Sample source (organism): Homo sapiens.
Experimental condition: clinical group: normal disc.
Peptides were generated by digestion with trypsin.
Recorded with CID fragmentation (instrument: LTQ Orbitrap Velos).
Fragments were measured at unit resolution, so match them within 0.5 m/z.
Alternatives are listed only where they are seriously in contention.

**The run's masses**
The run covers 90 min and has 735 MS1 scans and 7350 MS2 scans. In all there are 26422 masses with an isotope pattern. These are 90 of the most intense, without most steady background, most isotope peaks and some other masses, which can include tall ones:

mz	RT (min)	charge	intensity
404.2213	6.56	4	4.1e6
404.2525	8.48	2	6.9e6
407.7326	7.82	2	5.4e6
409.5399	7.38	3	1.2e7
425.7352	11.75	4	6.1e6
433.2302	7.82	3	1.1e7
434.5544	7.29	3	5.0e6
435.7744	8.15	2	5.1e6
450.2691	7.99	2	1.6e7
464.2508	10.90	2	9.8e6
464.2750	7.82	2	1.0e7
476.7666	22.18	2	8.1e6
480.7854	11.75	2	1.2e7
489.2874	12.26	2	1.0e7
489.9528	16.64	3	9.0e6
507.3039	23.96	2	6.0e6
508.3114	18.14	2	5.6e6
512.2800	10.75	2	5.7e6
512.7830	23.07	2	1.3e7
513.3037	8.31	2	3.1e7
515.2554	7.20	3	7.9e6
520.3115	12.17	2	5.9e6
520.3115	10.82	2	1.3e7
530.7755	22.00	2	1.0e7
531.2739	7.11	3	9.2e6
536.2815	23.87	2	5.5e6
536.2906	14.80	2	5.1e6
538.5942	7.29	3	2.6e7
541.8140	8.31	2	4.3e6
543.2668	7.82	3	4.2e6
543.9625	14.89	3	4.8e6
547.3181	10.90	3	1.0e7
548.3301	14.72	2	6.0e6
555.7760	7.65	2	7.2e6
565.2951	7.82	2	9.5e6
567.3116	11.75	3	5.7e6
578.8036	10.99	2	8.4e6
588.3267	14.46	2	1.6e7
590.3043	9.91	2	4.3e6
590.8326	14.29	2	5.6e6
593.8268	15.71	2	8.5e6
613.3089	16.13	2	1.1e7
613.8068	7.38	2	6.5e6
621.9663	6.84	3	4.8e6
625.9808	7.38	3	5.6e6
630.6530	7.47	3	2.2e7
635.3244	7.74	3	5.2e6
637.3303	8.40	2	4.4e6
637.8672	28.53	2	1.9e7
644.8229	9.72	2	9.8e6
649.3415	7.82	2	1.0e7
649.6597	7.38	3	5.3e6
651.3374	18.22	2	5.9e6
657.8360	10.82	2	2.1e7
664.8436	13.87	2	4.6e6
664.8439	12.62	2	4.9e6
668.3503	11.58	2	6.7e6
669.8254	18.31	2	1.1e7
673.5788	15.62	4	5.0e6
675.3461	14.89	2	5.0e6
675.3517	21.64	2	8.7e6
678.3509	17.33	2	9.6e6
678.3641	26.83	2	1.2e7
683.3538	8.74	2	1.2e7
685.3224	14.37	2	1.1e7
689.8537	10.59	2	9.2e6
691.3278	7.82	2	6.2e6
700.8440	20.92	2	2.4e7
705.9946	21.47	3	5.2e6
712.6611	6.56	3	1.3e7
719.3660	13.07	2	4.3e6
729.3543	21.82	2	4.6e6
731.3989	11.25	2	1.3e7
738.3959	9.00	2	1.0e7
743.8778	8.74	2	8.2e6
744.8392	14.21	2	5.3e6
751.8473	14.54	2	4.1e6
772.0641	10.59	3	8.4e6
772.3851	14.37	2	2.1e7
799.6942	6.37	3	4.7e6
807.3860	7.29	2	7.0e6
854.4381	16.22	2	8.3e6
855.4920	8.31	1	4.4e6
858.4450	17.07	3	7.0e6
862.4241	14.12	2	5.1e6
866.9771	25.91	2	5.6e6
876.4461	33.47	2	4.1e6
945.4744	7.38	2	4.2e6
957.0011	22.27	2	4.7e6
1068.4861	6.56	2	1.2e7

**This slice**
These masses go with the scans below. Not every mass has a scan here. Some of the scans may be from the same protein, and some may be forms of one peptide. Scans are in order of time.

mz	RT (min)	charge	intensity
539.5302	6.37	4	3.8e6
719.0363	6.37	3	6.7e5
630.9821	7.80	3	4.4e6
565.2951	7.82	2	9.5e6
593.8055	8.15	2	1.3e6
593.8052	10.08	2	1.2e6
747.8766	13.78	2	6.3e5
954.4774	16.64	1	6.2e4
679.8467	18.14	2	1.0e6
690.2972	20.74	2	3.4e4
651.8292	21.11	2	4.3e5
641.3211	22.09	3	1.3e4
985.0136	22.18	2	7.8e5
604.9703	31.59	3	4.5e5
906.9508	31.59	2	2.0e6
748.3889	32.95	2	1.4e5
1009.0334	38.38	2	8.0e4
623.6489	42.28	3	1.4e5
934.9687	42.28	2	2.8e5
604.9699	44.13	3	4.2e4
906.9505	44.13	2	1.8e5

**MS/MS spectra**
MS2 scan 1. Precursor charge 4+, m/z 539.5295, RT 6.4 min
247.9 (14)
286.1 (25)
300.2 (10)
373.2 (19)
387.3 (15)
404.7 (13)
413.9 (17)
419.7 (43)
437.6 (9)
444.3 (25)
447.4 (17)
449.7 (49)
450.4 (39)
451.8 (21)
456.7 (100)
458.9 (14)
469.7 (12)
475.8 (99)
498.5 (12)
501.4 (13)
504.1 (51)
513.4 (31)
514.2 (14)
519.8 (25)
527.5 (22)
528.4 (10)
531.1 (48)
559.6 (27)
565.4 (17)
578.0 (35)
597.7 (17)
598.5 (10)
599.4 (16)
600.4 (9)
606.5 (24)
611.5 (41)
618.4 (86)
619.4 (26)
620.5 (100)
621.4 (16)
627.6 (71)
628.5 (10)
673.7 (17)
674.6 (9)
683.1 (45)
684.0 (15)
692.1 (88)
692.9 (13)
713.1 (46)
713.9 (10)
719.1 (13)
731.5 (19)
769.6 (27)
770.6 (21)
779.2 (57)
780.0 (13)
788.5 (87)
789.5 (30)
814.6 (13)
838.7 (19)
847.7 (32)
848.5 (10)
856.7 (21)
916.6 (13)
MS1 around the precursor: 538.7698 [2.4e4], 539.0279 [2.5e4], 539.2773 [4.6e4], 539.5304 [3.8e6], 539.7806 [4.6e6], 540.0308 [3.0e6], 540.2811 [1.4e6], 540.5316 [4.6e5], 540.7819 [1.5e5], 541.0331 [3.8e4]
Assigned peaks:
* 456.7 = b11+++
* 620.5 = b10++
* 475.8 = b12+++
* 692.1 = y13++
* 788.5 = y8+
* 618.4 = y6+
* 627.6 = y12++
* 779.2 = y14++
* 713.1 = b12++
* 578.0 = y11++
* 513.4 = b13+++ or y5-H2O+
* 789.5 = y8+ M+1
* 769.6 = b13++
* 619.4 = y6+ M+1
* 444.3 = y4+
* 527.5 = y10++
* 856.7 = b15++
* 451.8 = b7++
* 731.5 = y7+
* 599.4 = b5+
* 387.3 = b6++
* 458.9 = y9++
* 814.6 = y15++
* 501.4 = b8++
* 916.6 = y9+
* 300.2 = b5++
Top hit: HKVYAC[Propionamide]EVTHQGLSSPVTK (99%)

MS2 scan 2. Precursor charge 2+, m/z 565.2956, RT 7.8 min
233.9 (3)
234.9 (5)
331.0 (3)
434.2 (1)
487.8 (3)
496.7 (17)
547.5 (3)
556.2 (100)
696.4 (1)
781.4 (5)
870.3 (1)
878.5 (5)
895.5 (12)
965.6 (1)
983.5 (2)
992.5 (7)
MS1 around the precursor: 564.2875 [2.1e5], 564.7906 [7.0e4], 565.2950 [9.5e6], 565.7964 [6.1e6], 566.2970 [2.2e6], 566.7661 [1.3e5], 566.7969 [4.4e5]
Assigned peaks:
* 556.2 = parent-H2O++
* 496.7 = y8++
* 895.5 = y7+
* 992.5 = y8+
* 781.4 = y6+
* 878.5 = y7-NH3+
* 547.5 = y4+
* 331.0 = b3-H2O+
* 487.8 = y8-H2O++
* 983.5 = b8+
* 434.2 = y3+
* 965.6 = b8-H2O+
* 870.3 = b7+
* 696.4 = b6+
Top hit: HPNSFIC[Propionamide]LK (99%)

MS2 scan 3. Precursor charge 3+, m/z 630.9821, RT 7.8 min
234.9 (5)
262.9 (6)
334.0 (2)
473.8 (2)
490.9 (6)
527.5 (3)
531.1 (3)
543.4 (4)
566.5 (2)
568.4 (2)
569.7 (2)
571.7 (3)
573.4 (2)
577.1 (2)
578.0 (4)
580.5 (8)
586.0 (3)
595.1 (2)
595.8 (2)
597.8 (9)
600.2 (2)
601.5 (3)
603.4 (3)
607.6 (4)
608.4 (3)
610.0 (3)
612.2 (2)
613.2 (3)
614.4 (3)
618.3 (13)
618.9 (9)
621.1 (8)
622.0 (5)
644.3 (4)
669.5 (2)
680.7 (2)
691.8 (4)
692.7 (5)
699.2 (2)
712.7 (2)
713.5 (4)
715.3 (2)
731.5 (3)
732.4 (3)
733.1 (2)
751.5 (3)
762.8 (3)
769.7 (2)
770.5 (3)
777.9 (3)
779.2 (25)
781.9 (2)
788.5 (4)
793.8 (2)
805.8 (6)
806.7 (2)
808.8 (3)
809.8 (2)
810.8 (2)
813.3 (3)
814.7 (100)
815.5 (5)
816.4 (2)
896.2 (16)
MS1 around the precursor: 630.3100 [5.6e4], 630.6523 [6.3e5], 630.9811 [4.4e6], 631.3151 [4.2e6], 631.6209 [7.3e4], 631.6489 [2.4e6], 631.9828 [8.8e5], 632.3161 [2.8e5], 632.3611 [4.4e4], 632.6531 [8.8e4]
Against scan 1, the neutral mass is about 264.16 Da lighter. Recurring here: that scan's y6+, y7+, y8+, y14++ and y15++. Moved by the same mass, divided by the ion's charge: that scan's b12++ to 580.5 (b10++ here).
Assigned peaks:
* 814.7 = y15++
* 779.2 = y14++
* 896.2 = y16++
* 618.3 = y6+
* 618.9 = y12-H2O++
* 597.8 = y16+++
* 580.5 = b10++
* 788.5 = y8+
* 531.1 = y5+
* 731.5 = y7+
* 600.2 = y6-H2O+
Top hit: VYAC[Propionamide]EVTHQ[Deamidated]GLSSPVTK (75%) or VYAC[Propionamide]EVTHQGLSSPVTK as its M+1 isotope (15%)

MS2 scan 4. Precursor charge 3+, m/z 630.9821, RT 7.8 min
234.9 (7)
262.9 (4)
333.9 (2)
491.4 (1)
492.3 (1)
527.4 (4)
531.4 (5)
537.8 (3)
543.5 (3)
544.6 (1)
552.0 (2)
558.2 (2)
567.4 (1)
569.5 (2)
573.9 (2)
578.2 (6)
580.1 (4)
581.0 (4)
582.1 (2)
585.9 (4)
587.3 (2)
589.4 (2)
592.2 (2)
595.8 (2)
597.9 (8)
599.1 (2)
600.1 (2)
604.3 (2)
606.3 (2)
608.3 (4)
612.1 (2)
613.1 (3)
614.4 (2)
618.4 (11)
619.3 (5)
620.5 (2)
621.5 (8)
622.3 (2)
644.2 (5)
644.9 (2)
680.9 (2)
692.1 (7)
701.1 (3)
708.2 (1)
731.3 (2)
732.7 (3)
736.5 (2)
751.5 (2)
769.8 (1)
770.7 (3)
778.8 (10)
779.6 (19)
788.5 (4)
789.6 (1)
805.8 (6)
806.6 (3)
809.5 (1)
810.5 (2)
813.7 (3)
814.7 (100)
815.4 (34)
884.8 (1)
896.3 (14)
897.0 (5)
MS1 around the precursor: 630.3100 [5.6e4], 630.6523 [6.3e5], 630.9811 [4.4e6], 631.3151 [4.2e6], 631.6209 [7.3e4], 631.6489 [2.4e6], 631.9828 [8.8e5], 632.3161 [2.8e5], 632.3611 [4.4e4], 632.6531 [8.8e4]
Against scan 1, the neutral mass is about 264.16 Da lighter. Shared peaks include that scan's y6+, y8+, y14++ and y15++. Moved by the same mass, divided by the ion's charge: scan 1's b12++ to 581.0 (b10++ here).
Assigned peaks:
* 814.7 = y15++
* 779.6 = y14++
* 896.3 = y16++
* 618.4 = y6+
* 531.4 = y5+
* 788.5 = y8+
* 581.0 = b10++
* 680.9 = b12++
* 736.5 = b6+
* 789.6 = y8+ M+1
Top hit: VYAC[Propionamide]EVTHQ[Deamidated]GLSSPVTK (85%) or something else (15%)

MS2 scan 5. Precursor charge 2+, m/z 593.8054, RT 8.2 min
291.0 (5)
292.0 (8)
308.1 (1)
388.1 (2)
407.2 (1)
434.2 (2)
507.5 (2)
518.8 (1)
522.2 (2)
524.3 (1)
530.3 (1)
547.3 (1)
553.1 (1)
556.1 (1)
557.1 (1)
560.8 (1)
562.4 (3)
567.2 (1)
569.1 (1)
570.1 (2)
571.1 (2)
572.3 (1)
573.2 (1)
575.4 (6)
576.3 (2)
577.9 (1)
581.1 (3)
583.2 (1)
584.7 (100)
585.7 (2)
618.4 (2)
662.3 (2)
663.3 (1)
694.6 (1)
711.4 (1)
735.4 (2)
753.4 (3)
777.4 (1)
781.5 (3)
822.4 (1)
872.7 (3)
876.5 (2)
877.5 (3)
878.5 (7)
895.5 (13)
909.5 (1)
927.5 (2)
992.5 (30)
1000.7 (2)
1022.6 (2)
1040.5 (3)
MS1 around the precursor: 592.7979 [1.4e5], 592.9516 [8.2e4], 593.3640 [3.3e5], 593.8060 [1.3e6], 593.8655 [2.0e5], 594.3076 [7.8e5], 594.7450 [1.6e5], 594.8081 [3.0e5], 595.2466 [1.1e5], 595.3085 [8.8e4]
Against scan 2, the neutral mass is about 57.02 Da heavier. The peaks in common include that scan's y3+, y6+, y7+ and y8+. Shifted by that mass: scan 2's b6+ to 753.4, b7+ to 927.5, b8+ to 1040.5.
Assigned peaks:
* 584.7 = parent-H2O++
* 992.5 = y8+
* 895.5 = y7+
* 878.5 = y7-NH3+
* 781.5 = y6+
* 877.5 = y7-H2O+
* 753.4 = b6+
* 1040.5 = b8+
* 735.4 = b6-H2O+
* 927.5 = b7+
* 388.1 = b3-H2O+
* 434.2 = y3+
Top hit: [Carbamidomethyl]-HPNSFIC[Propionamide]LK (50%) or H[Carbamidomethyl]PNSFIC[Propionamide]LK (35%)

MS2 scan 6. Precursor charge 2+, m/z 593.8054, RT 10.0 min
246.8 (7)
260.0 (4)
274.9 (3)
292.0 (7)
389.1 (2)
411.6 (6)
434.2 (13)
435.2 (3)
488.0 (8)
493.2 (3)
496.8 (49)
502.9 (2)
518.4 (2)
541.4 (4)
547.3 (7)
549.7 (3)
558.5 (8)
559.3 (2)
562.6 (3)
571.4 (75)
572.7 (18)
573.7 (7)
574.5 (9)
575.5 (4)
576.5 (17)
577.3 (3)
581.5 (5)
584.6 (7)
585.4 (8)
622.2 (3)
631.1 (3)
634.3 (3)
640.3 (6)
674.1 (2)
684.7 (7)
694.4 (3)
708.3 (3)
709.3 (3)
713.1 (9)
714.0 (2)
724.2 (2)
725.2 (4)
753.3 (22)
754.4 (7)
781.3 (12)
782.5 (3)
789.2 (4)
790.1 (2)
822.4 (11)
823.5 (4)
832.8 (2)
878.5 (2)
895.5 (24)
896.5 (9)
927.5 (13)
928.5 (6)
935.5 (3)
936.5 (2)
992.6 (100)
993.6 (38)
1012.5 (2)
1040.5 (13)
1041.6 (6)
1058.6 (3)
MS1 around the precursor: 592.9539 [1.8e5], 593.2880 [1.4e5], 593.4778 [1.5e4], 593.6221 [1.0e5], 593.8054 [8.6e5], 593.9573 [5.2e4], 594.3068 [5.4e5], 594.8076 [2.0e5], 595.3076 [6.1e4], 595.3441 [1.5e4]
Compared with scan 2, this peptide measures about 57.02 Da heavier. The peaks in common include that scan's y3+, y4+, y6+, y7+, y8+ and y8++. Moved by the same mass: scan 2's b6+ to 753.3, b7+ to 927.5, b8+ to 1040.5.
Assigned peaks:
* 992.6 = y8+
* 496.8 = y8++
* 993.6 = y8+ M+1
* 895.5 = y7+
* 753.3 = b6+
* 434.2 = y3+
* 1040.5 = b8+
* 927.5 = b7+
* 781.3 = y6+
* 896.5 = y7+ M+1
* 547.3 = y4+
* 754.4 = b6+ M+1
* 640.3 = b5+
* 1041.6 = b8+ M+1
* 928.5 = b7+ M+1
* 694.4 = y5+
* 782.5 = y6+ M+1
* 435.2 = y3+ M+1
* 493.2 = b4+
* 622.2 = b5-H2O+
* 389.1 = b3-NH3+
* 878.5 = y7-NH3+
Top hit: [Carbamidomethyl]-HPNSFIC[Propionamide]LK (60%) or H[Carbamidomethyl]PNSFIC[Propionamide]LK (30%)

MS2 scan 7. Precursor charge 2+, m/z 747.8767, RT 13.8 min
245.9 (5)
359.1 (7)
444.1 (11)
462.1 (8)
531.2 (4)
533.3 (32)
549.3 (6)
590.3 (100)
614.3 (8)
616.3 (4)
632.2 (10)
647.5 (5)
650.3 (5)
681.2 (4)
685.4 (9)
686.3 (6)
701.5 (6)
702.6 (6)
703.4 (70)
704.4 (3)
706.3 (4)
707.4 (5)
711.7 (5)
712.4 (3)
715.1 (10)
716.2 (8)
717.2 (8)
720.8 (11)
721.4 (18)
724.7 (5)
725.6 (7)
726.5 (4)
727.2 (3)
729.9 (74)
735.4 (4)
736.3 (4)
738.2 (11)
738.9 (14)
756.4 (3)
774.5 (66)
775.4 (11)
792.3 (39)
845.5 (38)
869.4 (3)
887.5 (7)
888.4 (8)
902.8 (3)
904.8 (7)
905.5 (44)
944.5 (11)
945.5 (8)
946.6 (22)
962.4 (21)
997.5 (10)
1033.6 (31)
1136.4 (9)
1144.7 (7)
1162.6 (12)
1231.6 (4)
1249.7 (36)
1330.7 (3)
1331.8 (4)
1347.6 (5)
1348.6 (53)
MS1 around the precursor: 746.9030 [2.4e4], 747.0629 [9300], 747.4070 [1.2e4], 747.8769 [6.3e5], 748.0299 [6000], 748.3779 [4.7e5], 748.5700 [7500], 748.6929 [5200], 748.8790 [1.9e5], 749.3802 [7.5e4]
Assigned peaks:
* 590.3 = y5+
* 703.4 = y6+
* 774.5 = y7+
* 1348.6 = b13+
* 905.5 = b9+
* 792.3 = b8+
* 845.5 = y8+
* 1249.7 = y12+
* 533.3 = y4+
* 1033.6 = y10+
* 946.6 = y9+
* 962.4 = b10+
* 721.4 = b7+
* 738.9 = parent-H2O++
* 1162.6 = y11+
* 944.5 = b10-H2O+
* 444.1 = b4-H2O+
* 775.4 = y7+ M+1
* 632.2 = b6-H2O+
* 1136.4 = b11+
* 685.4 = y6-H2O+
* 462.1 = b4+
* 945.5 = b10-H2O+ M+1
* 888.4 = b9-NH3+
* 887.5 = b9-H2O+
* 1144.7 = y11-H2O+
* 549.3 = b5+
* 650.3 = b6+
* 531.2 = b5-H2O+
* 704.4 = y6+ M+1
* 1330.7 = b13-H2O+
Top hit: [Carbamidomethyl]-STSESTAALGC[Propionamide]LVK (65%) or something else (35%)

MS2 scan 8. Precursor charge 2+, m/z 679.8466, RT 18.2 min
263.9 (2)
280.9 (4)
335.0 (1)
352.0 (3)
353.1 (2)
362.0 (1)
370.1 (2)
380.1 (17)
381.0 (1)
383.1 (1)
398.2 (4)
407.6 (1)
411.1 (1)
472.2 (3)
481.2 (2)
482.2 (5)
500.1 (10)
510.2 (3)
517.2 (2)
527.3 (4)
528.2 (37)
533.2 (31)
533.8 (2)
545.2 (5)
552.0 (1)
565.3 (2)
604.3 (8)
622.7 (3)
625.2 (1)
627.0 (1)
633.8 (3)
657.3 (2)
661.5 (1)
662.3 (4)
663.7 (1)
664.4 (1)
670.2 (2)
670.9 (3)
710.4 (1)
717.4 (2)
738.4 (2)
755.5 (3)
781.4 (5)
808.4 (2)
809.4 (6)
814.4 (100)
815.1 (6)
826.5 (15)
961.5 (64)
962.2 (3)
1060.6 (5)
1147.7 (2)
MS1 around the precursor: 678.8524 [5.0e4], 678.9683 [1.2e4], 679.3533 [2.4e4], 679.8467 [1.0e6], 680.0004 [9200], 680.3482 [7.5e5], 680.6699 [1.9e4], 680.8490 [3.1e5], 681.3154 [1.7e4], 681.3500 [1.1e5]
Assigned peaks:
* 814.4 = y7+
* 961.5 = y8+
* 533.2 = y4+
* 380.1 = b4-H2O+
* 826.5 = b8+
* 604.3 = y5+
* 809.4 = b8-NH3+
* 545.2 = b5+
* 1060.6 = y9+
* 527.3 = b5-H2O+
* 398.2 = b4+
* 755.5 = b7+
* 670.9 = parent-H2O++
* 717.4 = y6+
* 1147.7 = y10+
* 381.0 = b4-H2O+ M+1
Top hit: [Carbamidomethyl]-GPSVFPLAPC[Propionamide]SR (60%) or something else (40%)

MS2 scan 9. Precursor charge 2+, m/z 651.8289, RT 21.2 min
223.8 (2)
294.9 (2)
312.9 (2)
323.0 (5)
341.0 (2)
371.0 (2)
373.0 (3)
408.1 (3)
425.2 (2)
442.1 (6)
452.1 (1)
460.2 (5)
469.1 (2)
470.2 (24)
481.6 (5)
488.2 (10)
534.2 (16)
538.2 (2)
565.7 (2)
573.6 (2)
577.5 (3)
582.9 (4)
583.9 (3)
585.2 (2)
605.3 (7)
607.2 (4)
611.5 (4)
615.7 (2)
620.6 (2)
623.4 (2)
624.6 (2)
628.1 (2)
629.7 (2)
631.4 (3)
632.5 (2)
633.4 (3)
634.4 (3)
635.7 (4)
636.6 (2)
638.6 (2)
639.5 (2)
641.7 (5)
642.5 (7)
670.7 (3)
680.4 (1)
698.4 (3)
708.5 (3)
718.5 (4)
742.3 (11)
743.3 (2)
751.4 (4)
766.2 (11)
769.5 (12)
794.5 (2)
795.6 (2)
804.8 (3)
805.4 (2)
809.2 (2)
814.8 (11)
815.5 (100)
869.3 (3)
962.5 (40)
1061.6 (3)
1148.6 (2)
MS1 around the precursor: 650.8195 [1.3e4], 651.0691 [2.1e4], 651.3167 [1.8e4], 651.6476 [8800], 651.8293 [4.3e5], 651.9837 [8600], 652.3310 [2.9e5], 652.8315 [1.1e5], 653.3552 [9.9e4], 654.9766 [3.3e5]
Assigned peaks: -
Top hit: not identified

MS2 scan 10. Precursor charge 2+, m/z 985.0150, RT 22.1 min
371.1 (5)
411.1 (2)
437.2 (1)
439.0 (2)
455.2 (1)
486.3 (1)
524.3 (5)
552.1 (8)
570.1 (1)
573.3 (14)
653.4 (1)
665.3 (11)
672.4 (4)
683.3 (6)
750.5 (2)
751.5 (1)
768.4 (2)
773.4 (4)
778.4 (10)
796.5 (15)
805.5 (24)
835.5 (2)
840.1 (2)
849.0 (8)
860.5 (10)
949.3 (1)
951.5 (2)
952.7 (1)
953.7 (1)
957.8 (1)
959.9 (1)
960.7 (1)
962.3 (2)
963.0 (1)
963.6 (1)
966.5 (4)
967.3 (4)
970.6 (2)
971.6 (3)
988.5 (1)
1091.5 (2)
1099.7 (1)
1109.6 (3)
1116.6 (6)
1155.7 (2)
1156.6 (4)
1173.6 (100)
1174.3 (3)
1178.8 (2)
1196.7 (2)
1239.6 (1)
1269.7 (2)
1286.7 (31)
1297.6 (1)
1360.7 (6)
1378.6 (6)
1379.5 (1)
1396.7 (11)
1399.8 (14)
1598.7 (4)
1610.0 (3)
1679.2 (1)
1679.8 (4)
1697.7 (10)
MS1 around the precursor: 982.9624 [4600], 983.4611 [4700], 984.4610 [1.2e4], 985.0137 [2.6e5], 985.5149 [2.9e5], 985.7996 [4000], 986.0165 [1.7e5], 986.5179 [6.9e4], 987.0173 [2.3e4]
Assigned peaks:
* 1173.6 = y11+
* 1286.7 = y12+
* 805.5 = y15++
* 796.5 = b7+
* 573.3 = y5+
* 1399.8 = y13+
* 1396.7 = b13+
* 665.3 = b6-H2O+
* 778.4 = b7-H2O+
* 1697.7 = b16+
* 860.5 = y8+
* 552.1 = b5-H2O+
* 849.0 = y16++
* 1116.6 = y10+
* 683.3 = b6+
* 773.4 = y7+
* 1598.7 = b15+
* 1679.8 = b16-H2O+
* 1156.6 = y11-NH3+
* 672.4 = y6+
* 1610.0 = y15+
* 1109.6 = b10+
* 971.6 = y9-NH3+
* 1196.7 = b11+
* 486.3 = y4+
Top hit: E[Methyl]ESPLLIGQQSTVSDVPR (45%) or EE[Methyl]SPLLIGQQSTVSDVPR (45%)

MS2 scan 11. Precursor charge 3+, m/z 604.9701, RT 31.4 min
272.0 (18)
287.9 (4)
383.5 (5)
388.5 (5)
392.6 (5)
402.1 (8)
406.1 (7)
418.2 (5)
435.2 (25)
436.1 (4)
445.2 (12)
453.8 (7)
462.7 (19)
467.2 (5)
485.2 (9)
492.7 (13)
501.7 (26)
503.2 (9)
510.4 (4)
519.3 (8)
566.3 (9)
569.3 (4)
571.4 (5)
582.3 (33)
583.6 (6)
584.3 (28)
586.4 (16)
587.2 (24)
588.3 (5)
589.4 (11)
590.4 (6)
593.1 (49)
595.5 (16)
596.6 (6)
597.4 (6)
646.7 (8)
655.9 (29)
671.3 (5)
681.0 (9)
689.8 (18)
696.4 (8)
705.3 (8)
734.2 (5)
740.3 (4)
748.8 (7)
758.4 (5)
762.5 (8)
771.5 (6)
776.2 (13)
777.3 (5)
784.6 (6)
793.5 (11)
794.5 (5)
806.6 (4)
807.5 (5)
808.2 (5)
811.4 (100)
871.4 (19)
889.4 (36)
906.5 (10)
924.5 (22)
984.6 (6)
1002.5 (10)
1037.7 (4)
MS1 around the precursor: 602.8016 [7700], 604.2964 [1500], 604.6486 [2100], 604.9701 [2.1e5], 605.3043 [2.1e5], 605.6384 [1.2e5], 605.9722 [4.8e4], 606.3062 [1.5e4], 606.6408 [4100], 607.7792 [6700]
Assigned peaks:
* 811.4 = y6+
* 889.4 = b9+
* 582.3 = y4+
* 655.9 = y10++
* 584.3 = b7-H2O+
* 501.7 = b10++
* 435.2 = y3+
* 924.5 = y7+
* 871.4 = b9-H2O+
* 462.7 = y7++
* 689.8 = b13++
* 492.7 = b10-H2O++
* 445.2 = b9++
* 1002.5 = b10+
* 906.5 = y7-H2O+
* 681.0 = b13-H2O++
* 503.2 = b6+
* 485.2 = b6-H2O+
* 519.3 = y8++
* 762.5 = b14-H2O++
* 696.4 = y5+
* 705.3 = y11++
* 748.8 = y12++
* 784.6 = y13++
* 771.5 = b14++
* 418.2 = y3-NH3+
* 436.1 = y3+ M+1
Top hit: SGTASVVC[Propionamide]LLN[Deamidated]NFYPR (85%) or SGTASVVC[Propionamide]LLNN[Deamidated]FYPR (15%)

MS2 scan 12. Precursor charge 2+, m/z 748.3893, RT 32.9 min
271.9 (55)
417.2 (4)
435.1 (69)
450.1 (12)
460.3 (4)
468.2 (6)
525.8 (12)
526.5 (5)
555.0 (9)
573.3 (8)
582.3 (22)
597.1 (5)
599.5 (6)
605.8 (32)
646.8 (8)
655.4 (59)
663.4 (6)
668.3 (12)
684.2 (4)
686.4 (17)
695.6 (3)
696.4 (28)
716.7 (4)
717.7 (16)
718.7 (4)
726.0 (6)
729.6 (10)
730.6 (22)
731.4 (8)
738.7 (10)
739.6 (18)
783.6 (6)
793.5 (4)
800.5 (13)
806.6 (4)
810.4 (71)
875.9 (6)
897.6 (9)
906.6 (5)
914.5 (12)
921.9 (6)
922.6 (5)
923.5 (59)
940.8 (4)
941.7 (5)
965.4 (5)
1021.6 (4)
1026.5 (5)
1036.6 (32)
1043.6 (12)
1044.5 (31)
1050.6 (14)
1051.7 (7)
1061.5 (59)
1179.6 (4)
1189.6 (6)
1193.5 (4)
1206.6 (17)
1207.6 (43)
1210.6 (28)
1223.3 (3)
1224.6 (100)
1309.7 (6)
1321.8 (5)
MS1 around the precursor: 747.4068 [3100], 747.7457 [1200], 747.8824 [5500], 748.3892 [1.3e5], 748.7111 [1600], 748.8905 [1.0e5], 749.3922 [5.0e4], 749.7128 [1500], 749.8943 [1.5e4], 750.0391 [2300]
Against scan 11, this peptide measures about 317.12 Da lighter. Shared peaks include scan 11's y3+, y4+ and y5+.
Assigned peaks:
* 1224.6 = b10+
* 810.4 = y6+
* 435.1 = y3+
* 923.5 = y7+
* 655.4 = y10++
* 1061.5 = b9+
* 1207.6 = b10-NH3+
* 605.8 = y9++
* 1036.6 = y8+
* 1044.5 = b9-NH3+
* 1210.6 = y9+
* 696.4 = y5+
* 582.3 = y4+
* 739.6 = parent-H2O++
* 1206.6 = b10-H2O+
* 686.4 = b6+
* 800.5 = b7+
* 914.5 = b8+
* 668.3 = b6-H2O+
* 1043.6 = b9-H2O+
* 573.3 = b5+
* 1309.7 = y10+
* 1321.8 = b11+
* 793.5 = y6-NH3+
* 460.3 = b4+
* 1193.5 = y9-NH3+
* 417.2 = y3-H2O+
Top hit: SVVC[Propionamide]LLNNFYPR (99%)

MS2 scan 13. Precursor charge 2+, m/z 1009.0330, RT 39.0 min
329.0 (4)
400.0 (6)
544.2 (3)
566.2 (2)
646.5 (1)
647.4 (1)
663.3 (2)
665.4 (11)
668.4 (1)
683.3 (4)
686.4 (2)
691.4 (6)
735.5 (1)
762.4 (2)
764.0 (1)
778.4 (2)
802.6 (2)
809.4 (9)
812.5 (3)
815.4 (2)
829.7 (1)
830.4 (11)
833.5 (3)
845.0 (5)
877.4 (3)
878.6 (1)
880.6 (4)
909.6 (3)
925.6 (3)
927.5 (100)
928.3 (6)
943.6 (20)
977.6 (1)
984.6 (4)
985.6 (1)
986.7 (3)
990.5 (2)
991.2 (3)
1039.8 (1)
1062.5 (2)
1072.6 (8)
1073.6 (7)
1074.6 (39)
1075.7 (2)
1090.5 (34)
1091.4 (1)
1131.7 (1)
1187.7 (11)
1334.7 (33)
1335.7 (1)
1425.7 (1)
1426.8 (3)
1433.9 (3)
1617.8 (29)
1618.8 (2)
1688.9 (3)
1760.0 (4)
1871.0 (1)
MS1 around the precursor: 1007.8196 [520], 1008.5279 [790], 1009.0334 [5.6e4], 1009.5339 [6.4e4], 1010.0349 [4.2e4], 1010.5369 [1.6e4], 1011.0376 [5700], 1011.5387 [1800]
Assigned peaks:
* 927.5 = y8+
* 1074.6 = y9+
* 1090.5 = b11+
* 1334.7 = y11+
* 1617.8 = y14+
* 943.6 = b10+
* 665.4 = b8-H2O+
* 1187.7 = y10+ or b12+
* 830.4 = y7+ or b9+
* 809.4 = y14++
* 1072.6 = b11-H2O+
* 928.3 = y8+ M+1
* 845.0 = y15++
* 683.3 = b8+
* 880.6 = y16++
* 1760.0 = y16+
* 1688.9 = y15+
* 925.6 = b10-H2O+
* 909.6 = y8-H2O+
* 1433.9 = y12+
* 566.2 = b7-H2O+
* 1075.7 = y9+ M+1
* 1618.8 = y14+ M+1
* 1091.4 = b11+ M+1
* 1871.0 = b18+
* 1335.7 = y11+ M+1
Top hit: GTVAAPSVFIFPPSDE[Methyl]QLK (70%) or GTVAAPSVFIFPPSD[Methyl]EQLK (20%) or something else (10%)

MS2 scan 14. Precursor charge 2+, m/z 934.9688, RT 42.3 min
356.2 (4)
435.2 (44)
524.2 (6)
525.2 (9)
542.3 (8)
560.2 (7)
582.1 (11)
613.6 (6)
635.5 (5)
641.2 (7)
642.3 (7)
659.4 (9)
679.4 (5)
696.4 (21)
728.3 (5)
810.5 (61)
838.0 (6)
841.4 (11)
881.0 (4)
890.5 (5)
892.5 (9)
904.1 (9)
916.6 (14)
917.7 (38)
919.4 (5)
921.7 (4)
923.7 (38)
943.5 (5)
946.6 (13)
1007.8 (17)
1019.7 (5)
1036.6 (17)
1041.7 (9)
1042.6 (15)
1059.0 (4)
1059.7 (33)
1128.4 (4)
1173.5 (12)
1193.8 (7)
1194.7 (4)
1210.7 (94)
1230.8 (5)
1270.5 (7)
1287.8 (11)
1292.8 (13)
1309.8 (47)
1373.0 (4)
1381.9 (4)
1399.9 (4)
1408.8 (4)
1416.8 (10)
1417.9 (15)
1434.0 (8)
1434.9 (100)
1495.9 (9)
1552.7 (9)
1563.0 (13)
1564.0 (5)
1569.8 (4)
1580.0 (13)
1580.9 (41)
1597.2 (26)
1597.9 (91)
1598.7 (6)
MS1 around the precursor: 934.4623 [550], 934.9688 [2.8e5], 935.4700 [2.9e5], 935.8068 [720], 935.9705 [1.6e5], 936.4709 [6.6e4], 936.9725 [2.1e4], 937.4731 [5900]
Relative to scan 12, the neutral mass is about 373.16 Da heavier. The peaks in common include scan 12's y3+, y5+, y6+, y7+, y8+, y9+ and y10+. Shifted by that mass: scan 12's b5+ to 946.6 (b9+ here), b6+ to 1059.7 (b10+ here), b8+ to 1287.8 (b12+ here), b9+ to 1434.9 (b13+ here), b10+ to 1597.9 (b14+ here).
Assigned peaks:
* 1434.9 = b13+
* 1210.7 = y9+
* 1597.9 = b14+
* 810.5 = y6+
* 1309.8 = y10+
* 435.2 = y3+
* 1580.9 = b14-NH3+
* 923.7 = y7+
* 1059.7 = b10+
* 696.4 = y5+
* 1036.6 = y8+
* 1042.6 = b10-NH3+
* 1417.9 = b13-NH3+
* 946.6 = b9+
* 1287.8 = b12+
* 1416.8 = b13-H2O+
* 659.4 = b7+
* 1041.7 = b10-H2O+
* 1495.9 = y12+
* 542.3 = b6-H2O+
* 560.2 = b6+
* 1193.8 = y9-NH3+
* 679.4 = y5-NH3+
* 1019.7 = y8-NH3+
* 1569.8 = a14+
* 1194.7 = y9-NH3+ M+1
* 356.2 = b4-H2O+
* 1408.8 = y11+
Top hit: [Carbamidomethyl]-SGTASVVC[Propionamide]LLNNFYPR (60%) or something else (40%)

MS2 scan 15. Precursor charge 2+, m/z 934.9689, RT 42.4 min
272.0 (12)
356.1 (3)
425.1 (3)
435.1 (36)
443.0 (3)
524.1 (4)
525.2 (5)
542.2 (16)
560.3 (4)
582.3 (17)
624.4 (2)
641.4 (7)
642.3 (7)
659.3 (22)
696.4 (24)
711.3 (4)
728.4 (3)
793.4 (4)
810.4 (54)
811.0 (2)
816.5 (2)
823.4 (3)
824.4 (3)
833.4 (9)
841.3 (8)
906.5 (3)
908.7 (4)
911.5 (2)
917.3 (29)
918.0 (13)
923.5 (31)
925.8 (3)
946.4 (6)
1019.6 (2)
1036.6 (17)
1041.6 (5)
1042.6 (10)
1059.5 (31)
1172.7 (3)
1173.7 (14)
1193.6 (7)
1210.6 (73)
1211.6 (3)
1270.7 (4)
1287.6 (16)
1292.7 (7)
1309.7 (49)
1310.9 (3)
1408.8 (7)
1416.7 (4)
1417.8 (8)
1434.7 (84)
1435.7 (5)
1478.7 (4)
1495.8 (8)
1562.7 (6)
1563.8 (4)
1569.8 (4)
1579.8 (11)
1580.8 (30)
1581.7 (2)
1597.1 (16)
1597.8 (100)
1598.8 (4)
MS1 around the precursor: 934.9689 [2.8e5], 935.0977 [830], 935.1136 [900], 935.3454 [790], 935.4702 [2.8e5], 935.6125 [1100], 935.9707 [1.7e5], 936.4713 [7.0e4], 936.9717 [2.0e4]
Against scan 11, the neutral mass is about 56.03 Da heavier. Recurring here: that scan's y3+, y4+ and y5+.
Assigned peaks:
* 1597.8 = b14+
* 1434.7 = b13+
* 1210.6 = y9+
* 810.4 = y6+
* 1309.7 = y10+
* 435.1 = y3+
* 1059.5 = b10+
* 923.5 = y7+
* 1580.8 = b14-NH3+
* 696.4 = y5+
* 659.3 = b7+
* 582.3 = y4+
* 1036.6 = y8+
* 1287.6 = b12+
* 542.2 = b6-H2O+
* 1173.7 = b11+
* 272.0 = y2+
* 1579.8 = b14-H2O+
* 833.4 = b8+
* 1495.8 = y12+
* 1417.8 = b13-NH3+
* 642.3 = b7-NH3+
* 1292.7 = y10-NH3+
* 1193.6 = y9-NH3+
* 1408.8 = y11+
* 641.4 = b7-H2O+
* 946.4 = b9+
* 1041.6 = b10-H2O+
* 1435.7 = b13+ M+1
* 1270.7 = b12-NH3+
* 560.3 = b6+
* 793.4 = y6-NH3+
* 1416.7 = b13-H2O+
* 1569.8 = a14+
* 1598.8 = b14+ M+1
* 1478.7 = y12-NH3+
* 1211.6 = y9+ M+1
* 906.5 = y7-NH3+
* 1310.9 = y10+ M+1
* 356.1 = b4-H2O+
* 1019.6 = y8-NH3+
* 1581.7 = b14-NH3+ M+1
Top hit: [Carbamidomethyl]-SGTASVVC[Propionamide]LLNNFYPR (65%) or something else (35%)

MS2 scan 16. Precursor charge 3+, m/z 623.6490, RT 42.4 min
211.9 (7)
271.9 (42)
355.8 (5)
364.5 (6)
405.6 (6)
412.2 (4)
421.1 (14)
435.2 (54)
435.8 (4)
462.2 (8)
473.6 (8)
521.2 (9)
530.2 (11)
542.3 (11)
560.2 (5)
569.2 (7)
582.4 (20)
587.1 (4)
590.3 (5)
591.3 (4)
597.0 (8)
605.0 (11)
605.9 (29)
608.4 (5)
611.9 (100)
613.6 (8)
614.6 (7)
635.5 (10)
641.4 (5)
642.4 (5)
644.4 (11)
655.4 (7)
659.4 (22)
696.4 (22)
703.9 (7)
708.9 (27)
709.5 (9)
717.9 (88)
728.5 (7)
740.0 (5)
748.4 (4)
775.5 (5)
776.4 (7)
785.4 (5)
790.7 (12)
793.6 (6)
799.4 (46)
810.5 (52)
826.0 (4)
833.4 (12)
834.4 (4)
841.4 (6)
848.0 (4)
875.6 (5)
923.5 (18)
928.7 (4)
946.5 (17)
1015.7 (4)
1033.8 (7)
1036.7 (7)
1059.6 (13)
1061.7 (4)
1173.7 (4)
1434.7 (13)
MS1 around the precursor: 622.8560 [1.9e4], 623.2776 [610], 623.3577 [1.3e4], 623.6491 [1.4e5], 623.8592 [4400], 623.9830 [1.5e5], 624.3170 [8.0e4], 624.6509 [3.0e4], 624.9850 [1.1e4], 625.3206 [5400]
Against scan 11, the neutral mass is about 56.04 Da heavier. The peaks in common include scan 11's y3+, y4+, y5+, y7++, y10++ and y12++. Moved by the same mass, divided by the ion's charge: that scan's b10++ to 530.2, b13++ to 717.9, b14++ to 799.4.
Assigned peaks:
* 717.9 = b13++
* 435.2 = y3+
* 810.5 = y6+
* 799.4 = b14++
* 605.9 = y9++
* 708.9 = b13-H2O++
* 696.4 = y5+
* 659.4 = b7+
* 582.4 = y4+
* 923.5 = y7+
* 946.5 = b9+
* 1434.7 = b13+
* 1059.6 = b10+
* 790.7 = b14-H2O++
* 833.4 = b8+
* 542.3 = b6-H2O+
* 644.4 = b12++
* 530.2 = b10++
* 635.5 = b12-H2O++
* 521.2 = b10-H2O++
* 597.0 = y9-H2O++
* 462.2 = y7++
* 655.4 = y10++
* 1036.7 = y8+
* 560.2 = b6+
* 641.4 = b7-H2O+
* 848.0 = b15++
* 748.4 = y12++
* 1173.7 = b11+
Top hit: [Carbamidomethyl]-SGTASVVC[Propionamide]LLNNFYPR (60%) or something else (40%)

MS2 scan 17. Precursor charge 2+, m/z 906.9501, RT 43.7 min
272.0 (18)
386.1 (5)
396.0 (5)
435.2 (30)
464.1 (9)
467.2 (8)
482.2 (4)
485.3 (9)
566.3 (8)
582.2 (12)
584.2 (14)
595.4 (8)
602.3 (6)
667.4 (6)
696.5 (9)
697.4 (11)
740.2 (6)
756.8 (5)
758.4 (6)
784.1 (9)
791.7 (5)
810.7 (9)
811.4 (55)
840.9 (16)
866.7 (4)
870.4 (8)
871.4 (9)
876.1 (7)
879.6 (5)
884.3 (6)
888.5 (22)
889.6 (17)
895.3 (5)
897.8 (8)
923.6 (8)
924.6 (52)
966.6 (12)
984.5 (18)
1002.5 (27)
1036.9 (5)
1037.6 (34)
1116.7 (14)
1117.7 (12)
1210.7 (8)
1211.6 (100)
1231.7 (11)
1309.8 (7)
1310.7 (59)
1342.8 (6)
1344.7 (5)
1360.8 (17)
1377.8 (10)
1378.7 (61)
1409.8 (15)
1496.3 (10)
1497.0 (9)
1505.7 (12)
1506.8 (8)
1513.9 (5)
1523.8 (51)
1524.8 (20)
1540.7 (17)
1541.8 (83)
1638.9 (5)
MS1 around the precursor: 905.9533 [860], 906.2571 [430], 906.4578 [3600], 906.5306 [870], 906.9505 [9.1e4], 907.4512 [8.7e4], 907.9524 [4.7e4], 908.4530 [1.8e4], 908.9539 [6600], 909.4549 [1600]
Same neutral mass as scan 11, at another charge, but 12 min later. Shared peaks include that scan's b10+, y3+, y4+, y5+, y6+ and y7+.
Assigned peaks:
* 1211.6 = y9+
* 1541.8 = b14+
* 1378.7 = b13+
* 1310.7 = y10+
* 811.4 = y6+
* 924.6 = y7+
* 1523.8 = b14-H2O+
* 1037.6 = y8+
* 435.2 = y3+
* 1002.5 = b10+
* 984.5 = b10-H2O+
* 1360.8 = b13-H2O+
* 1409.8 = y11+
* 584.2 = b7-H2O+
* 582.2 = y4+
* 1231.7 = b12+
* 485.3 = b6-H2O+
* 696.5 = y5+
* 871.4 = b9-H2O+
* 1497.0 = y12+
* 758.4 = b8-H2O+
* 602.3 = b7+
* 386.1 = b5-H2O+
* 1513.9 = a14+
* 1638.9 = b15+
Top hit: SGTASVVC[Propionamide]LLN[Deamidated]NFYPR (60%) or SGTASVVC[Propionamide]LLNN[Deamidated]FYPR (40%)

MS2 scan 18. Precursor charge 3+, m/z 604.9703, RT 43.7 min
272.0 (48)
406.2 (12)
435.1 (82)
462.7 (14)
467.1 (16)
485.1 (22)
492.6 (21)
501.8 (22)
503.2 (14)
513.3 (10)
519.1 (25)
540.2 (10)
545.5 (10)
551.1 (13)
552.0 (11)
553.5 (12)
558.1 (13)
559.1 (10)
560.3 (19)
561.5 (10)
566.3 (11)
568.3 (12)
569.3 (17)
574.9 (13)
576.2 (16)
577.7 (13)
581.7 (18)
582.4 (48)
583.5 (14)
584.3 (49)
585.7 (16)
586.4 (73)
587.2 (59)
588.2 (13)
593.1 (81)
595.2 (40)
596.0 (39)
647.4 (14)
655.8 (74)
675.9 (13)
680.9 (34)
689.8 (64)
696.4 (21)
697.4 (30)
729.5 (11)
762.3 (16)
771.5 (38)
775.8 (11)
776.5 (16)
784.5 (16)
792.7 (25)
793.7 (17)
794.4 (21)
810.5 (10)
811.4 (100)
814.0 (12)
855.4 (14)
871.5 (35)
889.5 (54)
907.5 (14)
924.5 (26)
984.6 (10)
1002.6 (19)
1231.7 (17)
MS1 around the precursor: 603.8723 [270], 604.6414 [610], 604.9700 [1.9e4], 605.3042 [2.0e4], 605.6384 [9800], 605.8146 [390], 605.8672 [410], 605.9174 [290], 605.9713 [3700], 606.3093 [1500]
Assigned peaks:
* 811.4 = y6+
* 435.1 = y3+
* 655.8 = y10++
* 689.8 = b13++
* 889.5 = b9+
* 584.3 = b7-H2O+
* 582.4 = y4+
* 272.0 = y2+
* 771.5 = b14++
* 680.9 = b13-H2O++
* 924.5 = y7+
* 501.8 = b10++
* 794.4 = y6-NH3+
* 696.4 = y5+
* 1002.6 = b10+
* 1231.7 = b12+
* 784.5 = y13++
* 907.5 = y7-NH3+
* 583.5 = y4+ M+1
* 503.2 = b6+
* 406.2 = y6++
Top hit: SGTASVVC[Propionamide]LLN[Deamidated]NFYPR (50%) or SGTASVVC[Propionamide]LLNN[Deamidated]FYPR (50%)

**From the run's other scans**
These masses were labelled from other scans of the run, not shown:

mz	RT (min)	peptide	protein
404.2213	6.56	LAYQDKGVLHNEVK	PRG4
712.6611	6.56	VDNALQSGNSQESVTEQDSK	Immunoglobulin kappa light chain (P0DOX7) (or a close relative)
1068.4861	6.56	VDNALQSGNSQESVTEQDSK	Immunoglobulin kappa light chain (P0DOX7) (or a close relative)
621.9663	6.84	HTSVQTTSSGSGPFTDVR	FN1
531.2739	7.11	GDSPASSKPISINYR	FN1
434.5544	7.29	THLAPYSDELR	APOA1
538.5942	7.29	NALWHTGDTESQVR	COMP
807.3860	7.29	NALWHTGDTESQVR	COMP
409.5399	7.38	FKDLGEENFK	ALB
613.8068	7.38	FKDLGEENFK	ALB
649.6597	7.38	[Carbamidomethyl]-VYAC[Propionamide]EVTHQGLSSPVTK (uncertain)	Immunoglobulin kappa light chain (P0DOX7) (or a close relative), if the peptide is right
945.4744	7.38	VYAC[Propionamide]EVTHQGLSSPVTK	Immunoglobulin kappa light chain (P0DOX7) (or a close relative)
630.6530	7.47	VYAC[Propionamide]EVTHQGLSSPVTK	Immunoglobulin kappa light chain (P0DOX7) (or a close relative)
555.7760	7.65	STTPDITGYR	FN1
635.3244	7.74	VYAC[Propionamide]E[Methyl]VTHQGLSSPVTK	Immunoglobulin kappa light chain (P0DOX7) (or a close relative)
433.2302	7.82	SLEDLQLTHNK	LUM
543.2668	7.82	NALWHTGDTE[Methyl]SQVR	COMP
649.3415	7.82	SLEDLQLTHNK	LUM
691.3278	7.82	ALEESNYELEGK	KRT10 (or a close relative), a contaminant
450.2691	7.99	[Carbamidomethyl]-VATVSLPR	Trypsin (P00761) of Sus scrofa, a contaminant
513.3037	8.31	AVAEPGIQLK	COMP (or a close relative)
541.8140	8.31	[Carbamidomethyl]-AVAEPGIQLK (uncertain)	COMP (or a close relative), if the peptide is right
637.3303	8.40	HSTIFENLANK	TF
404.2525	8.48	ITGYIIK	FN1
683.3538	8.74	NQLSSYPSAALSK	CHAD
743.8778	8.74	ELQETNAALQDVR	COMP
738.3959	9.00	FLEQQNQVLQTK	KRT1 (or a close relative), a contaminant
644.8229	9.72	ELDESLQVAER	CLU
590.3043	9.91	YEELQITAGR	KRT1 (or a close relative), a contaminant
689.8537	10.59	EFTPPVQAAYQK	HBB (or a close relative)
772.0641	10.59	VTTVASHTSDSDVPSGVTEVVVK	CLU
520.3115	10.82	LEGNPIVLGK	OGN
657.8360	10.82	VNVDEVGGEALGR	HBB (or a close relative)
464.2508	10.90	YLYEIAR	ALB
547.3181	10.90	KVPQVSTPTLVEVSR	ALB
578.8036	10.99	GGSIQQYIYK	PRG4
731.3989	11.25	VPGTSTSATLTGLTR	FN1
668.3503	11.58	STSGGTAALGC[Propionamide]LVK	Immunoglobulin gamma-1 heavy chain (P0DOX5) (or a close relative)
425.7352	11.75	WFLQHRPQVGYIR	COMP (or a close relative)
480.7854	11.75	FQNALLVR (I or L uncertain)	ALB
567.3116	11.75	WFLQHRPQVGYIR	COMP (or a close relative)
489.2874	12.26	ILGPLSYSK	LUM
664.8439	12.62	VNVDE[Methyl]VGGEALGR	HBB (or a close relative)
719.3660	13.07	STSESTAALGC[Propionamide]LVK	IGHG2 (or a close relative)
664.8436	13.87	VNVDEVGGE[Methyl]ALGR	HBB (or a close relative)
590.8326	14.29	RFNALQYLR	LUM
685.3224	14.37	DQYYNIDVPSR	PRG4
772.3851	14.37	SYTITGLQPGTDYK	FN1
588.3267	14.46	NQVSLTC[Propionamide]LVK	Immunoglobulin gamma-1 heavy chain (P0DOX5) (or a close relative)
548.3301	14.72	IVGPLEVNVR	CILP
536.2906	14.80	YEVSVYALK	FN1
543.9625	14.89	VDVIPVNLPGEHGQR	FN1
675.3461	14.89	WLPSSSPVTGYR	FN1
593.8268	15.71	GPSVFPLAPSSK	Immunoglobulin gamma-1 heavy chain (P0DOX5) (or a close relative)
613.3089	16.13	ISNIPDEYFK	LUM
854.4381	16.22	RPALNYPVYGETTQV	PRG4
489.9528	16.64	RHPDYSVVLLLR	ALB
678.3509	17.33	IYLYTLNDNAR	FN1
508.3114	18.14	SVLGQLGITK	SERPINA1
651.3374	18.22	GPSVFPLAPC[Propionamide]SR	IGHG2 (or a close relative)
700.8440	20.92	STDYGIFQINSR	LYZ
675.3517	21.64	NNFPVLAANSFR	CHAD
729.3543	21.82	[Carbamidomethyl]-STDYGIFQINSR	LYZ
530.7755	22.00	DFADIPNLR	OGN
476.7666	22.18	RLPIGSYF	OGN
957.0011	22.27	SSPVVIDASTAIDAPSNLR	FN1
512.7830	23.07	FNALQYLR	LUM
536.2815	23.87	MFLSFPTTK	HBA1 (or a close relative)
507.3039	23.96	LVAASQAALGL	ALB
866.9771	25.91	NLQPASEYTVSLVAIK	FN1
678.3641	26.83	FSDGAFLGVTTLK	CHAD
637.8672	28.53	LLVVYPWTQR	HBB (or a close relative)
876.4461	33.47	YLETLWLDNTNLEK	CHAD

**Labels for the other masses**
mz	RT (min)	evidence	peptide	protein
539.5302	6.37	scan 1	HKVYAC[Propionamide]EVTHQGLSSPVTK	Immunoglobulin kappa light chain (P0DOX7) (or a close relative)
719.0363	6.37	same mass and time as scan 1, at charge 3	HKVYAC[Propionamide]EVTHQGLSSPVTK	Immunoglobulin kappa light chain (P0DOX7) (or a close relative)
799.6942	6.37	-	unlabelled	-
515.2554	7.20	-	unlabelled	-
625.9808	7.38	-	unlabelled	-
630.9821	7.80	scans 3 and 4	VYAC[Propionamide]EVTHQ[Deamidated]GLSSPVTK	Immunoglobulin kappa light chain (P0DOX7) (or a close relative)
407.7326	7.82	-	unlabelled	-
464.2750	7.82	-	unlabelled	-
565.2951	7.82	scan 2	HPNSFIC[Propionamide]LK	OGN
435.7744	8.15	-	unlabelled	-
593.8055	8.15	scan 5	[Carbamidomethyl]-HPNSFIC[Propionamide]LK (site uncertain)	OGN
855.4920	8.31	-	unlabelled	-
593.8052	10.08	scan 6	[Carbamidomethyl]-HPNSFIC[Propionamide]LK (site uncertain)	OGN
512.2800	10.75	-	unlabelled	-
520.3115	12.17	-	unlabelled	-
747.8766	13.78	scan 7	[Carbamidomethyl]-STSESTAALGC[Propionamide]LVK (uncertain)	IGHG2 (or a close relative), if the peptide is right
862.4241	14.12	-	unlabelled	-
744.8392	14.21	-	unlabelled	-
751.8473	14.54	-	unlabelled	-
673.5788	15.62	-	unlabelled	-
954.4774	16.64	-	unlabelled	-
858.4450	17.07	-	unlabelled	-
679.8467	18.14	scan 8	[Carbamidomethyl]-GPSVFPLAPC[Propionamide]SR (uncertain)	IGHG2 (or a close relative), if the peptide is right
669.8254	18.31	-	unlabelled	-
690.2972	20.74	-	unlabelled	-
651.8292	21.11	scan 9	unlabelled	-
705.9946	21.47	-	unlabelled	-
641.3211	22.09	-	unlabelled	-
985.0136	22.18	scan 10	E[Methyl]ESPLLIGQQSTVSDVPR (site uncertain)	FN1
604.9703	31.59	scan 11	SGTASVVC[Propionamide]LLN[Deamidated]NFYPR (site uncertain)	Immunoglobulin kappa light chain (P0DOX7) (or a close relative)
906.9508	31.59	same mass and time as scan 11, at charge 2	SGTASVVC[Propionamide]LLN[Deamidated]NFYPR (site uncertain)	Immunoglobulin kappa light chain (P0DOX7) (or a close relative)
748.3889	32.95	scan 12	SVVC[Propionamide]LLNNFYPR	Immunoglobulin kappa light chain (P0DOX7) (or a close relative)
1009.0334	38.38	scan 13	GTVAAPSVFIFPPSDE[Methyl]QLK (site uncertain)	Immunoglobulin kappa light chain (P0DOX7)
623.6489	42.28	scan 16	[Carbamidomethyl]-SGTASVVC[Propionamide]LLNNFYPR (uncertain)	Immunoglobulin kappa light chain (P0DOX7) (or a close relative), if the peptide is right
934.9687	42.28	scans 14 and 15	[Carbamidomethyl]-SGTASVVC[Propionamide]LLNNFYPR (uncertain)	Immunoglobulin kappa light chain (P0DOX7) (or a close relative), if the peptide is right
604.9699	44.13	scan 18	SGTASVVC[Propionamide]LLN[Deamidated]NFYPR (site uncertain)	Immunoglobulin kappa light chain (P0DOX7) (or a close relative)
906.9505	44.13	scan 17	SGTASVVC[Propionamide]LLN[Deamidated]NFYPR (site uncertain)	Immunoglobulin kappa light chain (P0DOX7) (or a close relative)

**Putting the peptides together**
- Scans 1, 3, 4, 11, 12, 13, 17 and 18: 5 peptides of Immunoglobulin kappa light chain (P0DOX7). These scans cover residues 108-142 and 189-207 of its 214 residues. 4 of the peptides could also come from a close relative. Scans 14, 15 and 16 may belong here too.